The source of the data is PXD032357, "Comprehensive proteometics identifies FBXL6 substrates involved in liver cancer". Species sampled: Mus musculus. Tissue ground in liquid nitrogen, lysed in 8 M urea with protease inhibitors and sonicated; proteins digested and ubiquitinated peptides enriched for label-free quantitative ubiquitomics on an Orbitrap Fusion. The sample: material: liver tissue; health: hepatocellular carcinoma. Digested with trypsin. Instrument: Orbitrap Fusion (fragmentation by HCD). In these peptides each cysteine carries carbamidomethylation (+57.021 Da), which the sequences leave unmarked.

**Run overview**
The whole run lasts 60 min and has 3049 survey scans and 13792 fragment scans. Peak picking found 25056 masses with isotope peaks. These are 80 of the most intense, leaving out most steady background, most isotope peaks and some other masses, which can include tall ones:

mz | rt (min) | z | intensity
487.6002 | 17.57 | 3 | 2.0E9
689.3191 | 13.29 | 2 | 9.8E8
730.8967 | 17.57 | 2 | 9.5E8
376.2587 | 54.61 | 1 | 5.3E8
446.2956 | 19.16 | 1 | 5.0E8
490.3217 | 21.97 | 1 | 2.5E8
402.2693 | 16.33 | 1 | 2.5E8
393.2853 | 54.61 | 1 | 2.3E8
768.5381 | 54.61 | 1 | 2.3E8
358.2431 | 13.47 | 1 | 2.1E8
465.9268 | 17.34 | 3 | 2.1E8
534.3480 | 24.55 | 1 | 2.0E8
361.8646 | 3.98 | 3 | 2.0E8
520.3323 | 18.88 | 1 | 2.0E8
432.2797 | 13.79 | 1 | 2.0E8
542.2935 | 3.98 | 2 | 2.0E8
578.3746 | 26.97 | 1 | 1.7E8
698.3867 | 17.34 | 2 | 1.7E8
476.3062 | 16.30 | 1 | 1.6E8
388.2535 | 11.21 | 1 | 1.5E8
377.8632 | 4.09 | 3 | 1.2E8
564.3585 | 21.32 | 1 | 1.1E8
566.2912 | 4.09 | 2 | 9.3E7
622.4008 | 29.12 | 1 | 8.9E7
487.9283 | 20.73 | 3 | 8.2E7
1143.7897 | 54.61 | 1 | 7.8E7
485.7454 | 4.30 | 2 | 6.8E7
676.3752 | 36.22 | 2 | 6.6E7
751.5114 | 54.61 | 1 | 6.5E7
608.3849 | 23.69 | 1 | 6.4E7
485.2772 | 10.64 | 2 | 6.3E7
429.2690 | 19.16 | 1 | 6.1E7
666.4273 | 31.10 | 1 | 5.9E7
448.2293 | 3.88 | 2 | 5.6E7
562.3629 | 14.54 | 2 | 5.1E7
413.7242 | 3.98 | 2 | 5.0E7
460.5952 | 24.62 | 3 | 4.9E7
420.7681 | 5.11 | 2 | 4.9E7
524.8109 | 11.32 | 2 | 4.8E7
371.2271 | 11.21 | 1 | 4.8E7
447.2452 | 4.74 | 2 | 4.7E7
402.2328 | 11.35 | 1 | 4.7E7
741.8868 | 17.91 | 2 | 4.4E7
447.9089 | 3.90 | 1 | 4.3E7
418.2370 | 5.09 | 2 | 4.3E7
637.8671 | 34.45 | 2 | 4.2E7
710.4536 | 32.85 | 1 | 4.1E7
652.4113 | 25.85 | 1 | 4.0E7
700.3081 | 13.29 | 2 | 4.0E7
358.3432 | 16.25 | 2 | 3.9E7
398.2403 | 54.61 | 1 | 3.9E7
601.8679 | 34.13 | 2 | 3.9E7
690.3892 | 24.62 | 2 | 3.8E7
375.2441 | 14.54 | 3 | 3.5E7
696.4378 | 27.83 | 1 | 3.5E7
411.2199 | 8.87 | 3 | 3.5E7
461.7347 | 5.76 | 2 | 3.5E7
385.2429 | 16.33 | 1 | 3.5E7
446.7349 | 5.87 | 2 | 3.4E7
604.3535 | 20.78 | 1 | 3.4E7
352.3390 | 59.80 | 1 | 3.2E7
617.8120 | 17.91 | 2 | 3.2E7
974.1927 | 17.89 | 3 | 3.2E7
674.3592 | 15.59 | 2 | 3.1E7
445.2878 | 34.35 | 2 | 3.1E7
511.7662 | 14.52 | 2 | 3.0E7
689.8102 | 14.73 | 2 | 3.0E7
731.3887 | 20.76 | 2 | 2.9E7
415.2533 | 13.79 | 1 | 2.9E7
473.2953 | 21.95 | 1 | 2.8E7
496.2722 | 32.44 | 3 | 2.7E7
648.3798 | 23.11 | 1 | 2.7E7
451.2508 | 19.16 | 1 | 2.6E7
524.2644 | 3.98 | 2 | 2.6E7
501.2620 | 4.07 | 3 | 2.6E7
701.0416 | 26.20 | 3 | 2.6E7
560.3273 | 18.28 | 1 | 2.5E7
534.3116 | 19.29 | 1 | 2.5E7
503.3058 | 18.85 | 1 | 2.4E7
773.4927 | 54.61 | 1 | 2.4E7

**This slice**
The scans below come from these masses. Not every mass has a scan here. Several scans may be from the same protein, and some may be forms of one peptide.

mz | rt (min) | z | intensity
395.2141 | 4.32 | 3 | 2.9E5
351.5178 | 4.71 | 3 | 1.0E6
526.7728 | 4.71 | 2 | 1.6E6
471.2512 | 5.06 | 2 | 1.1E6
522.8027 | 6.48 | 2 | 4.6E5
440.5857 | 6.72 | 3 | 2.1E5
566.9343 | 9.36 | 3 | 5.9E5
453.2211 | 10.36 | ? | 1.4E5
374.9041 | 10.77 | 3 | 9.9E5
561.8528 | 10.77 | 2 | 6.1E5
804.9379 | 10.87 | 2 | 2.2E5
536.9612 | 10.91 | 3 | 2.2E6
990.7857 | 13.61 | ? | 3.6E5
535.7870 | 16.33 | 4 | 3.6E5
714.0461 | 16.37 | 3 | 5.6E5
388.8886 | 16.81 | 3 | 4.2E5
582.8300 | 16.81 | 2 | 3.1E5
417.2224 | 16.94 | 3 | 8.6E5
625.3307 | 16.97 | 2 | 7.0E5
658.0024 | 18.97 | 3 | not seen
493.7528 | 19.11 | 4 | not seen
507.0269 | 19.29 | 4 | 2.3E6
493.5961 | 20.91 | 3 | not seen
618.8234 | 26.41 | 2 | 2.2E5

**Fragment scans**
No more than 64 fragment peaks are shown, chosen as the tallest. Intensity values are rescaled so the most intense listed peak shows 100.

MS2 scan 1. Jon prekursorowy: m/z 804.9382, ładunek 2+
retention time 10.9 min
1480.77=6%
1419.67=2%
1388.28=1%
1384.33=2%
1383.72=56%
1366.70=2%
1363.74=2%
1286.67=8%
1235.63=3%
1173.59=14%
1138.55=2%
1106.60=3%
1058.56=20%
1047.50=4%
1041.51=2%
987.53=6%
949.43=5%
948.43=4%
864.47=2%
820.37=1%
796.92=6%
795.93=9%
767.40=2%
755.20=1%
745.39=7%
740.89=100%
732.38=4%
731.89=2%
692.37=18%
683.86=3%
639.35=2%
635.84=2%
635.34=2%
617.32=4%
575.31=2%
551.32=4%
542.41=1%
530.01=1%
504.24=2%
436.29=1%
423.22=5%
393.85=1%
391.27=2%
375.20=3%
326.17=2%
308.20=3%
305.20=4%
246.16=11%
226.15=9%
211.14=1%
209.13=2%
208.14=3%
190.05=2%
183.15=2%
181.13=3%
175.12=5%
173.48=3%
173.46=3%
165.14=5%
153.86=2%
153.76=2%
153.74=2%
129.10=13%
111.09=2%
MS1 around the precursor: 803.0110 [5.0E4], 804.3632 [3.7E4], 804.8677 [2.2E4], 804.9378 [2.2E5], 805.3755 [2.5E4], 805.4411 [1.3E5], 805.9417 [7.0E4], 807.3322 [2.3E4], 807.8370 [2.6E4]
Best hit: KPPLDAK[GG]QIEEAR
Match probability: 0.99
Protein: Glutathione S-transferase A2 (Gsta2, P10648)
Peak identities:
740.89  y12++
1383.72  y11
1058.56  y8
692.37  y11++
1173.59  y9
246.16  y2
795.93  p-H2O++
226.15  b2
1286.67  y10
745.39  y6
1480.77  y12
987.53  y7
175.12  y1
423.22  PPLD internal
551.32  b5
617.32  y5
732.38  y12-NH3++
305.20  b3-H2O
375.20  y3
208.14  b2-H2O
308.20  PPL internal
209.13  b2-NH3
1366.70  y11-NH3
326.17  PLD internal
731.89  y12-H2O++
183.15  PL-CO internal
504.24  y4
639.35  PLDAK[GG] internal
767.40  PLDAK[GG]Q internal
436.29  b4
211.14  PL internal

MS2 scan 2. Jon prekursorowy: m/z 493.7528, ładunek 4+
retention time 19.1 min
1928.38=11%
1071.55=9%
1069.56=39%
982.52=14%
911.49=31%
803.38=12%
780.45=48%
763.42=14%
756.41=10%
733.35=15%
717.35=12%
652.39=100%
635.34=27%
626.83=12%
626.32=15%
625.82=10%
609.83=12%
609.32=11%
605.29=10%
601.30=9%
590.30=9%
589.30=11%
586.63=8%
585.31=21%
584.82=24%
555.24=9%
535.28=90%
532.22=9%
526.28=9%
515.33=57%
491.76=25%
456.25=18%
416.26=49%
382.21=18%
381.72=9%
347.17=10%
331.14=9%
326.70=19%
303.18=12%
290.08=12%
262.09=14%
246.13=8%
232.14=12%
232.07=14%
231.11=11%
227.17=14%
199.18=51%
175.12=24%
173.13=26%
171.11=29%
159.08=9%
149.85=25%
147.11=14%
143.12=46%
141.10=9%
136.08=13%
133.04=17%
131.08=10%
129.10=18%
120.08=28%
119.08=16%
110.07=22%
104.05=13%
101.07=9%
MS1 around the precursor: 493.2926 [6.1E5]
Best hit: VACEK[GG]TVSAMQHVLQR at M+1
Match probability: 0.99
Protein: Pyridoxal kinase (Pdxk, Q8K183)
Peak identities:
652.39  y5
535.28  y9++
515.33  y4
416.26  y3
780.45  y6
143.12  a2
1069.56  y9
911.49  y7
171.11  b2
635.34  y11++
491.76  y8++
584.82  y10++
175.12  y1
110.07  immonium H
326.70  y5++
456.25  y7++
382.21  y6-NH3++
133.04  immonium C(cam)
232.07  AC internal
982.52  y8
763.42  y6-NH3
262.09  CE-CO internal
104.05  immonium M
303.18  y2
290.08  CE internal
626.83  y11-NH3++
803.38  b6
756.41  y12++
131.08  SA-CO internal
331.14  b3
526.28  y9-H2O++
532.22  CEK[GG] internal
101.07  immonium Q
159.08  SA internal

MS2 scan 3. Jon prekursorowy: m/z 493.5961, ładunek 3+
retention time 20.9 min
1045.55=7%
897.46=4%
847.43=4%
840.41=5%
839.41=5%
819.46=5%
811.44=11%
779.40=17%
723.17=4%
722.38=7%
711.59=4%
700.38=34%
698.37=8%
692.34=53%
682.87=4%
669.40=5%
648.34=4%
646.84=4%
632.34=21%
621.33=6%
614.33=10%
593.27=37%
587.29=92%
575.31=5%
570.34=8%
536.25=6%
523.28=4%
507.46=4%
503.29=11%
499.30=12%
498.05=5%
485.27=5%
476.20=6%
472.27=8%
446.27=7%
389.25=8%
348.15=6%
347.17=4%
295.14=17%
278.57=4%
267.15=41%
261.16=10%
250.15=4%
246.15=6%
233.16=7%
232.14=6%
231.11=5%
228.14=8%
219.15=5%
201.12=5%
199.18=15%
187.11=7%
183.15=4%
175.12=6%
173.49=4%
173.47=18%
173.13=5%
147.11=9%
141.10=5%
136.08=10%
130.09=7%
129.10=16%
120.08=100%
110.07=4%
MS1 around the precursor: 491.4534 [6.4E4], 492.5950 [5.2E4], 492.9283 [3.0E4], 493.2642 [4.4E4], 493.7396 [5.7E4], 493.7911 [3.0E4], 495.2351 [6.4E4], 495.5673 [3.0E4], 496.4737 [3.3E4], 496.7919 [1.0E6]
Best hit: RAPFDLFENK[GG]K
Match probability: 0.99
Protein: Heat shock protein HSP 90-beta (Hsp90ab1, P11499)
Peak identities:
120.08  immonium F
587.29  b5
700.38  b6
632.34  y4
779.40  y5
129.10  y1-H2O
503.29  y3
261.16  LF internal
614.33  y4-H2O
147.11  y1
472.27  b4
389.25  y2
228.14  b2
233.16  LF-CO internal
130.09  y1-NH3

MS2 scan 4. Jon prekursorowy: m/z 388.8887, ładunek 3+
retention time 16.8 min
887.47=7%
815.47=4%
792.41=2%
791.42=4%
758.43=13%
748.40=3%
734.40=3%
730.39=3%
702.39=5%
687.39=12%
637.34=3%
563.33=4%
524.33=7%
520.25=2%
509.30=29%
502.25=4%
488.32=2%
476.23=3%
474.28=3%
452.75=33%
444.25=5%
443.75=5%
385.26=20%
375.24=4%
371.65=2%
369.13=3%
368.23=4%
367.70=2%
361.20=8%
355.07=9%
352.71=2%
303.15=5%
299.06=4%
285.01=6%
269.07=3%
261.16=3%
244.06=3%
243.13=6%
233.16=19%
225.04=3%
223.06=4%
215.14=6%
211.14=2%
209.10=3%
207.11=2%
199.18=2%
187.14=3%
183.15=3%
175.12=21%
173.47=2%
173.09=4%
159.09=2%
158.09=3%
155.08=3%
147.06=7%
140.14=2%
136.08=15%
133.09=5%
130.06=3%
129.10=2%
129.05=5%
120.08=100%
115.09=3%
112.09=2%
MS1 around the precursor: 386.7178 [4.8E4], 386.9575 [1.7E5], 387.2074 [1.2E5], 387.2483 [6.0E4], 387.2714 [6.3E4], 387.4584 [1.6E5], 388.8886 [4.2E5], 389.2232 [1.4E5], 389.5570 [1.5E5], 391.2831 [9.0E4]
Best hit: LFLGPYK[GG]GR
Match probability: 0.99
Protein: Protein O-GlcNAcase (Oga, Q9EQQ9)
Peak identities:
120.08  immonium F
452.75  y7++
175.12  y1
233.16  a2
136.08  immonium Y
887.47  y7-NH3
791.42  y6
637.34  y4
261.16  b2
158.09  y1-NH3
155.08  GP internal
734.40  y5
474.28  y3
112.09  immonium R-NH3
367.70  y5++

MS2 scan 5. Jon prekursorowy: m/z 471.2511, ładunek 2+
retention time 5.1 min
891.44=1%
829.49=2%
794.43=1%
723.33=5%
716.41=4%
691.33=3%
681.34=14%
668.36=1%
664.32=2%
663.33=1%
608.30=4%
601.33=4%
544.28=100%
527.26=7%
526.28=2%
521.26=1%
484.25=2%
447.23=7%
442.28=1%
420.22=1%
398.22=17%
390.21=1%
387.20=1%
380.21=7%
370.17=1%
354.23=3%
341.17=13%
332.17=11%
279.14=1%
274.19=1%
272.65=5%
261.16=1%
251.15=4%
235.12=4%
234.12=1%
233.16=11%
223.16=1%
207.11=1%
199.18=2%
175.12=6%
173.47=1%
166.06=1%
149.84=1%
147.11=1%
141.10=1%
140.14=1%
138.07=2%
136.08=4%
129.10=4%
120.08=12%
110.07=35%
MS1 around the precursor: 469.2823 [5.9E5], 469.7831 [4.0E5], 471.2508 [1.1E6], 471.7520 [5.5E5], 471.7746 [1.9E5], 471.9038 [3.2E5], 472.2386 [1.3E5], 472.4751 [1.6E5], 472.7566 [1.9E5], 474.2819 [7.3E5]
Best hit: FLHPGSQR
Match probability: 0.99
Protein: Glutathione S-transferase A2 (Gsta2, P10648)
Peak identities:
544.28  y5
110.07  immonium H
398.22  b3
681.34  y6
341.17  y6++
120.08  immonium F
332.17  y6-H2O++
233.16  a2
447.23  y4
380.21  b3-H2O
527.26  y5-NH3
175.12  y1
272.65  y5++
235.12  HP internal
251.15  LH internal
526.28  y5-H2O
663.33  y6-H2O
370.17  PGSQ internal
261.16  b2
223.16  LH-CO internal
794.43  y7
390.21  y3

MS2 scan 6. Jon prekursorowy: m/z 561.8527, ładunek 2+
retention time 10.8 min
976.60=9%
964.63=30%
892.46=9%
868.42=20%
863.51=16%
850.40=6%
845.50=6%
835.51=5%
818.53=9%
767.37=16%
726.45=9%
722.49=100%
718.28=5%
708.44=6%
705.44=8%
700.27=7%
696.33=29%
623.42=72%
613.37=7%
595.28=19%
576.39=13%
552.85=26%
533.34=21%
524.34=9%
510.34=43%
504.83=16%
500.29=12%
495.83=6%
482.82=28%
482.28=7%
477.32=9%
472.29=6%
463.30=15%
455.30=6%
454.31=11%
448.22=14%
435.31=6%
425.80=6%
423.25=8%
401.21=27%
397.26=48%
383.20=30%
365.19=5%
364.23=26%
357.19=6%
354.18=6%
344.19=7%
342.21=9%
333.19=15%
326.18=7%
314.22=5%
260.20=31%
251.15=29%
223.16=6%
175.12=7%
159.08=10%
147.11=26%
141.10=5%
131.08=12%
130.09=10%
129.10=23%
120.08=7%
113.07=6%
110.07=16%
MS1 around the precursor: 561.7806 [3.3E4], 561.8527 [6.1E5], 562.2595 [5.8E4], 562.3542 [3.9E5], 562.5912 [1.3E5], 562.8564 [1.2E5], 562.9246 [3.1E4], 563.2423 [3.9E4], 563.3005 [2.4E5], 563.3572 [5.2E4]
Best hit: GTK[GG]VILHLK
Match probability: 0.99
Protein: Heat shock protein HSP 90-beta (Hsp90ab1, P11499) (or a close relative)
Peak identities:
722.49  y6
623.42  y5
397.26  y3
510.34  y4
260.20  y2
383.20  b3-H2O
964.63  y7
251.15  LH internal
482.82  y7++
401.21  b3
364.23  ILH internal
552.85  p-H2O++
147.11  y1
129.10  y1-H2O
533.34  y8++
110.07  immonium H
863.51  b7
463.30  VILH internal
500.29  b4
131.08  a2
130.09  y1-NH3
159.08  b2
976.60  b8
726.45  b6
342.21  K[GG]V internal
477.32  ILHL internal
524.34  y8-H2O++
423.25  b7-H2O++
482.28  b4-H2O
326.18  TK[GG]-H2O internal
344.19  TK[GG] internal
613.37  b5
708.44  b6-H2O
472.29  a4
845.50  b7-H2O
455.30  K[GG]VI internal
223.16  LH-CO internal
314.22  K[GG]V-CO internal
835.51  a7

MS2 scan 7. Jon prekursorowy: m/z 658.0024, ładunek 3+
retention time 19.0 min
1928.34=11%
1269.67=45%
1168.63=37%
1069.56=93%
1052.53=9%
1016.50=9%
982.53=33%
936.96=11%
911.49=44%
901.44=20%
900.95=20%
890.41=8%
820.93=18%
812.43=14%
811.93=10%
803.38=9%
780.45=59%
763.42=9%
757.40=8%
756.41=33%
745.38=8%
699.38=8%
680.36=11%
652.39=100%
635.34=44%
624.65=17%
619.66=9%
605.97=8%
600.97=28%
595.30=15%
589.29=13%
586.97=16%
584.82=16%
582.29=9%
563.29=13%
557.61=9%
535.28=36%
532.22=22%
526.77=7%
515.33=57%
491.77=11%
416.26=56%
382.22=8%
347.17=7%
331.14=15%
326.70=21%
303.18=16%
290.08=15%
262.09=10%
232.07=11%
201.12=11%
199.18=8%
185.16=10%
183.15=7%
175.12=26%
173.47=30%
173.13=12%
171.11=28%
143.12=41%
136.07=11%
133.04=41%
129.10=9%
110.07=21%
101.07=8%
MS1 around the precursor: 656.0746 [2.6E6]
Best hit: VACEK[GG]TVSAMQHVLQR at M+1
Match probability: 0.99
Protein: Pyridoxal kinase (Pdxk, Q8K183)
Peak identities:
652.39  y5
1069.56  y9
780.45  y6
515.33  y4
416.26  y3
1269.67  y11
911.49  y7
635.34  y11++
133.04  immonium C(cam)
143.12  a2
1168.63  y10
535.28  y9++
756.41  y12++
982.53  y8
171.11  b2
600.97  y14+++
175.12  y1
532.22  CEK[GG] internal
110.07  immonium H
326.70  y5++
900.95  y14++
820.93  y13++
303.18  y2
584.82  y10++
290.08  CE internal
331.14  b3
812.43  y13-H2O++ isotope
173.13  TV-CO internal
491.77  y8++
232.07  AC internal
201.12  TV internal
811.93  y13-H2O++
262.09  CE-CO internal
1052.53  y9-NH3
763.42  y6-NH3
382.22  y6-NH3++
101.07  immonium Q
526.77  y9-NH3++

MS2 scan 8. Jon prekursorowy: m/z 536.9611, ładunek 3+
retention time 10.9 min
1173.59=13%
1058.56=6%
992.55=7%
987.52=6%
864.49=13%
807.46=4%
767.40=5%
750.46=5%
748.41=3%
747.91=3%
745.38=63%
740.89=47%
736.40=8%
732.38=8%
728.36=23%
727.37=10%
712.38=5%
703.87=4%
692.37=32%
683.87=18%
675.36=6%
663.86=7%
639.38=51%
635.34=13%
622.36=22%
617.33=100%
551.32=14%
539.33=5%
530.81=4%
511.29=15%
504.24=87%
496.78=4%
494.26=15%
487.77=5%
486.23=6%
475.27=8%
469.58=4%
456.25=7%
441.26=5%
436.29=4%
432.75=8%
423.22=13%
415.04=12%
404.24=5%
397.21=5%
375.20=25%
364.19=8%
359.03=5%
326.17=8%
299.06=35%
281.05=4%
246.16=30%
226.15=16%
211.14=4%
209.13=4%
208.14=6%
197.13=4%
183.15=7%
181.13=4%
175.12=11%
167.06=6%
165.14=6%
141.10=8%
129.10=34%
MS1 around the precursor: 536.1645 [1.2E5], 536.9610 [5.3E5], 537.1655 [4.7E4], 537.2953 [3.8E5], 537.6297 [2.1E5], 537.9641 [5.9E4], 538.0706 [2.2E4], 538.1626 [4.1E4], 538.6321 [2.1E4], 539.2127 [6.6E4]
Same neutral mass as scan 1, in a different charge state and at about the same time. Shared peaks include that scan's y4, y5, y6, y7, y8, y9, y11++ and y12++.
Best hit: KPPLDAK[GG]QIEEAR
Match probability: 0.99
Protein: Glutathione S-transferase A2 (Gsta2, P10648)
Peak identities:
617.33  y5
504.24  y4
745.38  y6
740.89  y12++
692.37  y11++
246.16  y2
375.20  y3
728.36  y6-NH3
622.36  b6
226.15  b2
494.26  y7++
551.32  b5
423.22  PPLD internal
1173.59  y9
175.12  y1
727.37  y6-H2O
326.17  PLD internal
732.38  y12-NH3++
432.75  b7++
364.19  y6-H2O++
736.40  PPLDAK[GG] internal
183.15  PL-CO internal
992.55  b8
1058.56  y8
486.23  y4-H2O
208.14  b2-H2O
987.52  y7
767.40  PLDAK[GG]Q internal
487.77  b8-H2O++
397.21  PLDA internal
496.78  b8++
209.13  b2-NH3
436.29  b4
211.14  PL internal

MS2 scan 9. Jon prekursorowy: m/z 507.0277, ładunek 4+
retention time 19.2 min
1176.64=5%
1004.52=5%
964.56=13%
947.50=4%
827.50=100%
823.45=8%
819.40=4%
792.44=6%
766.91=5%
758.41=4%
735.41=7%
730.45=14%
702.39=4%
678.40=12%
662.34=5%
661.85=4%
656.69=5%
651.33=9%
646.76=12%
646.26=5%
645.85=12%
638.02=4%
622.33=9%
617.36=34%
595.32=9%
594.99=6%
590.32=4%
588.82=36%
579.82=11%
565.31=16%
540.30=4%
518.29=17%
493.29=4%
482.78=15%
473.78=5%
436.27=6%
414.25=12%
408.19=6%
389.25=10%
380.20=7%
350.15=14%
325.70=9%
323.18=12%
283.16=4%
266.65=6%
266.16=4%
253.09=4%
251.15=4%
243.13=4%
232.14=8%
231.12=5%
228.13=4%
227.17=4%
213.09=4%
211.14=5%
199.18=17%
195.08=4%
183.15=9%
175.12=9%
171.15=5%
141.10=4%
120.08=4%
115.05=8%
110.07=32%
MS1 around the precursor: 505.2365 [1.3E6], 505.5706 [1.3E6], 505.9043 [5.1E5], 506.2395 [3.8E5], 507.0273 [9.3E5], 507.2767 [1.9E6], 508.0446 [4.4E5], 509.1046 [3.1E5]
Best hit: K[GG]HLEINPDHPIVETLR
Match probability: 0.99
Protein: Heat shock protein HSP 90-beta (Hsp90ab1, P11499)
Peak identities:
827.50  y7
588.82  y10++
617.36  y5
110.07  immonium H
518.29  y4
482.78  y8++
730.45  y6
350.15  PDH internal
964.56  y8
414.25  y7++
579.82  y10-H2O++
389.25  y3
183.15  PI-CO internal
175.12  y1
622.33  b4
595.32  y15+++ isotope
823.45  y14++
735.41  b5
380.20  b2
594.99  y15+++
473.78  y8-H2O++
211.14  PI internal
1176.64  y10
766.91  y13++
243.13  LE internal
228.13  IN internal
251.15  HL internal
540.30  y9++
253.09  DH internal
213.09  PD internal
702.39  y12++
493.29  b3

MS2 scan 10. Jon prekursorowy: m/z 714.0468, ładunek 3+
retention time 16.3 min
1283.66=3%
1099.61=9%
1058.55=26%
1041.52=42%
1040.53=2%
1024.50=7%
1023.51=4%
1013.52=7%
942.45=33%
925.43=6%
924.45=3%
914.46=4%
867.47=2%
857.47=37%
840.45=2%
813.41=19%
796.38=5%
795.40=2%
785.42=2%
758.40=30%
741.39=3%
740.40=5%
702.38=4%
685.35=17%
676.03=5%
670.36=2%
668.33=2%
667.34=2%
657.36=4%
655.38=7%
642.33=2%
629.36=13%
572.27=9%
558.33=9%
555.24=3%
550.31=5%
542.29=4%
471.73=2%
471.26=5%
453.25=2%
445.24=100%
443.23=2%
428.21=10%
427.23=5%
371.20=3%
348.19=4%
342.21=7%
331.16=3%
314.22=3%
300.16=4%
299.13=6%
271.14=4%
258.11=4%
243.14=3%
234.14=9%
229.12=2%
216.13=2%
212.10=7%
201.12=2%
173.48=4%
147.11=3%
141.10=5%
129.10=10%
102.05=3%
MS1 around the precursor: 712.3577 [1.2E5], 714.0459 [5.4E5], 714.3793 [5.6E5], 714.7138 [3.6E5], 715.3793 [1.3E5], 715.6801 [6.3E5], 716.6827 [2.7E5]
Best hit: KGEQELQEVK[GG]VEAIPNSK
Match probability: 0.99
Protein: Neutral amino acid transporter A (Slc1a4, O35874)
Peak identities:
445.24  y4
1041.52  b9
857.47  y8
942.45  b8
758.40  y7
813.41  b7
685.35  b6
629.36  y6
129.10  y1-H2O
428.21  y4-NH3
572.27  b5
1099.61  y9
558.33  y5
234.14  y2
212.10  PN internal
1013.52  a9
1024.50  b9-NH3
342.21  VK[GG] internal
299.13  PNS internal
925.43  b8-NH3
427.23  y4-H2O
550.31  y9++
740.40  y7-H2O
471.26  EVK[GG] internal
796.38  b7-NH3
1023.51  b9-H2O
300.16  VEA internal
914.46  a8
348.19  y3
542.29  K[GG]VEA internal
258.11  EQ internal
147.11  y1
555.24  b5-NH3
314.22  VK[GG]-CO internal
1283.66  b10
924.45  b8-H2O
331.16  y3-NH3
102.05  immonium E
371.20  y7-NH3++
229.12  EV internal
795.40  b7-H2O
471.73  b8++
201.12  EV-CO internal
667.34  b6-H2O
840.45  y8-NH3
668.33  b6-NH3
216.13  y2-H2O
443.23  b4
453.25  EVK[GG]-H2O internal
642.33  b10++

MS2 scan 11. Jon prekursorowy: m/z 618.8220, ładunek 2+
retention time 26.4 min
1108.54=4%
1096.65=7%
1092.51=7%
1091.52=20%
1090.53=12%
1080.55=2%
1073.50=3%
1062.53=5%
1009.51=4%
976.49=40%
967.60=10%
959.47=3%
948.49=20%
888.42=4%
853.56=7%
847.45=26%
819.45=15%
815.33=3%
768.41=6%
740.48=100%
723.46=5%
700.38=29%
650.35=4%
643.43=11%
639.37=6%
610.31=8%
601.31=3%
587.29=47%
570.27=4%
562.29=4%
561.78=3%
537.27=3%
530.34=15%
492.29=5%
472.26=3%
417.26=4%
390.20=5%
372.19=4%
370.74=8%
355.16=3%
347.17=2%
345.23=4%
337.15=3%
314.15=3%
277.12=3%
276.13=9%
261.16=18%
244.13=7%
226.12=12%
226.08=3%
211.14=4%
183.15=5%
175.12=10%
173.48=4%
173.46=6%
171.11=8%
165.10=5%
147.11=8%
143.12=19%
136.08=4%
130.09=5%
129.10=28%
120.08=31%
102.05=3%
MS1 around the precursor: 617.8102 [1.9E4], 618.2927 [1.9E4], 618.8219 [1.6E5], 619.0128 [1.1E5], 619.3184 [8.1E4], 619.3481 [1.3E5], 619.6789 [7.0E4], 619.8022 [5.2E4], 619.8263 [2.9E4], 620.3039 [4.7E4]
Compared with scan 3, the neutral mass is about 242.14 Da lighter. Recurring here: that scan's b4, b5, b6 and y1. Shifted by that mass: scan 3's y3 to 261.16 (y2 here), y4 to 390.20 (y3 here), y5 to 537.27 (y4 here).
Best hit: RAPFDLFENK
Match probability: 0.99
Protein: Heat shock protein HSP 90-beta (Hsp90ab1, P11499)
Peak identities:
587.29  b5
976.49  b8
120.08  immonium F
700.38  b6
129.10  y1-H2O
847.45  b7
948.49  a8
261.16  y2
819.45  a7
1090.53  b9
147.11  y1
610.31  p-NH3++
244.13  y2-NH3
130.09  y1-NH3
390.20  y3
1062.53  y9-H2O
650.35  y5
1009.51  y8
372.19  y3-H2O
570.27  b5-NH3
102.05  immonium E
472.26  b4
277.12  FE internal
537.27  y4
959.47  b8-NH3
1073.50  b9-NH3
1080.55  y9

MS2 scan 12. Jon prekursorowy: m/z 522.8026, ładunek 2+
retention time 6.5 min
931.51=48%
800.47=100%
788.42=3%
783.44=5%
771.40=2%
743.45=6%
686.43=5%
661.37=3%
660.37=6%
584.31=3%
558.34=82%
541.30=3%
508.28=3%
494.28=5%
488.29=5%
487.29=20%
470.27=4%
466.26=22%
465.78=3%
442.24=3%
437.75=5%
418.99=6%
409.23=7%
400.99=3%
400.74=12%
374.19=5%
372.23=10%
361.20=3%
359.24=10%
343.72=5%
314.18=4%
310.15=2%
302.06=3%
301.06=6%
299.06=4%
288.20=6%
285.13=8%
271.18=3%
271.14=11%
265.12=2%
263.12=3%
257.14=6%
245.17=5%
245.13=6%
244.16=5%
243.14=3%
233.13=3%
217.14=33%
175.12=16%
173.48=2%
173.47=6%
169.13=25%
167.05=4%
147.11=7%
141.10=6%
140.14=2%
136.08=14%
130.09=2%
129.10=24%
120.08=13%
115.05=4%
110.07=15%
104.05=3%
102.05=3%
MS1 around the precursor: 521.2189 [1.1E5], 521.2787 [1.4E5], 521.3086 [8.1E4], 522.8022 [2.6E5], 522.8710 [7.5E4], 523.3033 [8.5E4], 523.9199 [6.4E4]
Best hit: IMK[GG]AQALR
Match probability: 0.99
Protein: Heat shock protein HSP 90-beta (Hsp90ab1, P11499) (or a close relative)
Peak identities:
800.47  y6
558.34  y5
931.51  y7
217.14  a2
466.26  y7++
175.12  y1
400.74  y6++
271.14  AQA internal
359.24  y3
245.13  b2
288.20  y2
783.44  y6-NH3
374.19  MK[GG] internal
314.18  K[GG]A internal
470.27  y4-NH3
442.24  K[GG]AQ internal
104.05  immonium M
541.30  y5-NH3
271.18  y2-NH3

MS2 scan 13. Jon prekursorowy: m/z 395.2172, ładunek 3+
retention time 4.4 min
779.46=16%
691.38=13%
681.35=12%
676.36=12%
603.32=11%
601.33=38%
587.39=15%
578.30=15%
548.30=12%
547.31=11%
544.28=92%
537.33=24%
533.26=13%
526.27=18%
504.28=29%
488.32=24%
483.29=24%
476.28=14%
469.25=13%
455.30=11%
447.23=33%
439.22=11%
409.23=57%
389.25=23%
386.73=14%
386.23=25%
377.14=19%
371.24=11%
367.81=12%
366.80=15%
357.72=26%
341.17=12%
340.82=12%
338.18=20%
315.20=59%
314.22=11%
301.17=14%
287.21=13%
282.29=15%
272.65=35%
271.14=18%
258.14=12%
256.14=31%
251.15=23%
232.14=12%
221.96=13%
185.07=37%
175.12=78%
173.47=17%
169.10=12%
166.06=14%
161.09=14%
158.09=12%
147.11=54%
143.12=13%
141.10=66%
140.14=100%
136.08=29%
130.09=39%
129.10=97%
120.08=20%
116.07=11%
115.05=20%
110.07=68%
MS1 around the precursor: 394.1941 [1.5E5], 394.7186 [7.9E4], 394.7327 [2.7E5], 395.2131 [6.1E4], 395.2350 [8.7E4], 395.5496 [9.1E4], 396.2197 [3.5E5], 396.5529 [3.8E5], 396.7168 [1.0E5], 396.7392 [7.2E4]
Best hit: K[GG]FLHPGSQR
Match probability: 0.50
Close rivals: other (0.50)
Protein: Glutathione S-transferase A2 (Gsta2, P10648), if the peptide is right
Peak identities:
544.28  y5
175.12  y1
110.07  immonium H
272.65  y5++
447.23  y4
120.08  immonium F
526.27  y5-H2O
158.09  y1-NH3
681.35  y6
341.17  y6++

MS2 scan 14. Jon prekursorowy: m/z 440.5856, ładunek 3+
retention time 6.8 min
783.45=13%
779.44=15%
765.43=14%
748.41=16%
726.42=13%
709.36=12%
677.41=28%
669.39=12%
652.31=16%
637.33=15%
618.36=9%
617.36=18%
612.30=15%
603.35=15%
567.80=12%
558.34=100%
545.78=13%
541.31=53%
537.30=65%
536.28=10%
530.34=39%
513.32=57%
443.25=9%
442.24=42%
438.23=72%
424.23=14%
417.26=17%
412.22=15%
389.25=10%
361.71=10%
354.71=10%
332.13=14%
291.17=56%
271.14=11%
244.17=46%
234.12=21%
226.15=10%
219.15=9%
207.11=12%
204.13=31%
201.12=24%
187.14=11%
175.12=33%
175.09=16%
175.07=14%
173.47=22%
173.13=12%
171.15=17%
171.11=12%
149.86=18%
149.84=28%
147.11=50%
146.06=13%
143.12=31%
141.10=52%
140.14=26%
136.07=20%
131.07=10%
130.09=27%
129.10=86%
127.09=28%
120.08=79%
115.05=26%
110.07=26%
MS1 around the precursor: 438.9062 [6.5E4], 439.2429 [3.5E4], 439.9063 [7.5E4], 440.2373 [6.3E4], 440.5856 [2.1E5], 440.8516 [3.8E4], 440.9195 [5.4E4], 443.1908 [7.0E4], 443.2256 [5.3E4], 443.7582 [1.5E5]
Best hit: RPTSVK[GG]VFSGK
Match probability: 0.99
Protein: Heterogeneous nuclear ribonucleoprotein L (Hnrnpl, Q8R081)
Peak identities:
129.10  y1-H2O
120.08  immonium F
438.23  y4
537.30  y5
513.32  a5
291.17  y3
541.31  b5
147.11  y1
442.24  b4
204.13  y2
130.09  y1-NH3
779.44  y6
424.23  b4-H2O
765.43  b6-H2O
783.45  b6

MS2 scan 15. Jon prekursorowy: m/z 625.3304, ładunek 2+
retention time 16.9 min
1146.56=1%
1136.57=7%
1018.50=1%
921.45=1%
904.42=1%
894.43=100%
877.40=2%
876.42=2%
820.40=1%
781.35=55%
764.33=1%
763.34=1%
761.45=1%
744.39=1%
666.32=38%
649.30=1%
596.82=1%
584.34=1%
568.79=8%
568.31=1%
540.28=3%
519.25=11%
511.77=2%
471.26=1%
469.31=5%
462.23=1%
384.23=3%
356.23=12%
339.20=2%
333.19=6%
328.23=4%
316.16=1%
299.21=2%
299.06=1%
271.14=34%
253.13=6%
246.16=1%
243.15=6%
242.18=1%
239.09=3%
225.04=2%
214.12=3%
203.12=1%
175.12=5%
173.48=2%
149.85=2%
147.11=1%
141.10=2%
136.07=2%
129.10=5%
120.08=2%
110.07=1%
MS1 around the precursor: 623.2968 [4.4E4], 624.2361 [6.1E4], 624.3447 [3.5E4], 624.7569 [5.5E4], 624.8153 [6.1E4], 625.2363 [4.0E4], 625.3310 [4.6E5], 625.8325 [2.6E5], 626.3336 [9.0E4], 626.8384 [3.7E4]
Best hit: LK[GG]IDFGESAR
Match probability: 0.99
Protein: Guanine nucleotide-binding protein G(i) subunit alpha-3 (Gnai3, Q9DC51)
Peak identities:
894.43  y8
781.35  y7
666.32  y6
356.23  b2
519.25  y5
568.79  y9++
1136.57  y9
333.19  y3
175.12  y1
469.31  b3
328.23  a2
877.40  y8-NH3
876.42  y8-H2O
339.20  b2-NH3
120.08  immonium F
462.23  y4
763.34  y7-H2O
471.26  K[GG]ID internal
764.33  y7-NH3
246.16  y2
584.34  b4
316.16  y3-NH3
649.30  y6-NH3

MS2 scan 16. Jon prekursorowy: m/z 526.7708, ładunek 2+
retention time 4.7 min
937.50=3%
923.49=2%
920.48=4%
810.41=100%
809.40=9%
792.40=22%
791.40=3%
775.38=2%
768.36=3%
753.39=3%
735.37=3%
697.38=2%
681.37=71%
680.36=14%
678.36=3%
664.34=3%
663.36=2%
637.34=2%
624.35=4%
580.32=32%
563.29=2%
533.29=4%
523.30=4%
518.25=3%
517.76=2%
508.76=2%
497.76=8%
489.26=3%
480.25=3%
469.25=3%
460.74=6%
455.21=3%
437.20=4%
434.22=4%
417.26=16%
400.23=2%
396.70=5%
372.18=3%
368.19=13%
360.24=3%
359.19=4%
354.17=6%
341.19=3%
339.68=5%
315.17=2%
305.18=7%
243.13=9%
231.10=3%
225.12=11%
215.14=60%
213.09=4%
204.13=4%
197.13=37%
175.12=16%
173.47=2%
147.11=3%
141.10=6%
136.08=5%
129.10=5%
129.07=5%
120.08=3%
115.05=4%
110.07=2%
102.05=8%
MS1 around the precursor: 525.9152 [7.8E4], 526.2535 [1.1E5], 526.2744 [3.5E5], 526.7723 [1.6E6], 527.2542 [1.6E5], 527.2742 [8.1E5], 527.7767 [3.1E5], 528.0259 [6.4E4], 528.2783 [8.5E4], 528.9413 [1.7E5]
Best hit: EIETYK[GG]R
Match probability: 0.99
Protein: ATP-binding cassette sub-family G member 5 (Abcg5, Q99PE8)
Peak identities:
810.41  y5
681.37  y4
215.14  a2
580.32  y3
792.40  y5-H2O
175.12  y1
417.26  y2
225.12  b2-H2O
243.13  b2
102.05  a1
354.17  b3-H2O
396.70  y5-H2O++
136.08  immonium Y
213.09  ET-H2O internal
455.21  b4-H2O
231.10  ET internal
518.25  p-NH3++
664.34  y4-NH3
341.19  y4++
923.49  y6
400.23  y2-NH3
563.29  y3-NH3
663.36  y4-H2O

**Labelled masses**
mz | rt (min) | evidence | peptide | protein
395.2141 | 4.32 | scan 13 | K[GG]FLHPGSQR (only a guess) | Gsta2, if the peptide is right
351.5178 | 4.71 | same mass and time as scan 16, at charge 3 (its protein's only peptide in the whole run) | EIETYK[GG]R | Abcg5 (rests on one peptide)
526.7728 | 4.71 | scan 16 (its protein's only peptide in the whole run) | EIETYK[GG]R | Abcg5 (rests on one peptide)
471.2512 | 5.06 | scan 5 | FLHPGSQR | Gsta2
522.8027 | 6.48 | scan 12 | IMK[GG]AQALR | Hsp90ab1 (or a close relative)
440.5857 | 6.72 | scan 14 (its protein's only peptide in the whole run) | RPTSVK[GG]VFSGK | Hnrnpl (rests on one peptide)
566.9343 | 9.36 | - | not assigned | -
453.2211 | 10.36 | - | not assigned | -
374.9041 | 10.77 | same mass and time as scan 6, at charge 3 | GTK[GG]VILHLK | Hsp90ab1 (or a close relative)
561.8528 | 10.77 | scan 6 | GTK[GG]VILHLK | Hsp90ab1 (or a close relative)
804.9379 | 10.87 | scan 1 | KPPLDAK[GG]QIEEAR | Gsta2
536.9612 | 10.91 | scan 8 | KPPLDAK[GG]QIEEAR | Gsta2
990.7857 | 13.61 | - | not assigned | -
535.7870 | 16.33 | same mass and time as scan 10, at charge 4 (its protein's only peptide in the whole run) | KGEQELQEVK[GG]VEAIPNSK | Slc1a4 (rests on one peptide)
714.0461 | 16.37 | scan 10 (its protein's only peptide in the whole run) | KGEQELQEVK[GG]VEAIPNSK | Slc1a4 (rests on one peptide)
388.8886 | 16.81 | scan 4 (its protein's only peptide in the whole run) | LFLGPYK[GG]GR | Oga (rests on one peptide)
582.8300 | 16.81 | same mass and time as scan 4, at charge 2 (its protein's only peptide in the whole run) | LFLGPYK[GG]GR | Oga (rests on one peptide)
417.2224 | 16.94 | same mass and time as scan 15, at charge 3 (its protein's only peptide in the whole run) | LK[GG]IDFGESAR | Gnai3 (rests on one peptide)
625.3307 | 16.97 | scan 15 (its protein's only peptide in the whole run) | LK[GG]IDFGESAR | Gnai3 (rests on one peptide)
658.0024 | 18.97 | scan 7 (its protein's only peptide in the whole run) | VACEK[GG]TVSAMQHVLQR at M+1 | Pdxk (rests on one peptide)
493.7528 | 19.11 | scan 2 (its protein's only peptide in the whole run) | VACEK[GG]TVSAMQHVLQR at M+1 | Pdxk (rests on one peptide)
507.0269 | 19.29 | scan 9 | K[GG]HLEINPDHPIVETLR | Hsp90ab1
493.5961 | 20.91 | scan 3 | RAPFDLFENK[GG]K | Hsp90ab1
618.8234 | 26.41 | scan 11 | RAPFDLFENK | Hsp90ab1

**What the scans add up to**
- Scans 1, 5 and 8: 2 peptides of Glutathione S-transferase A2 (Gsta2, P10648). These scans cover residues 197-217 of its 222 residues. Scan 13 may belong here too.
- Scans 3, 6, 9, 11 and 12: 5 peptides of Heat shock protein HSP 90-beta (Hsp90ab1, P11499). These scans cover residues 178-186, 338-348, 605-612 and 624-639 of its 724 residues. 2 of the peptides could also come from a close relative.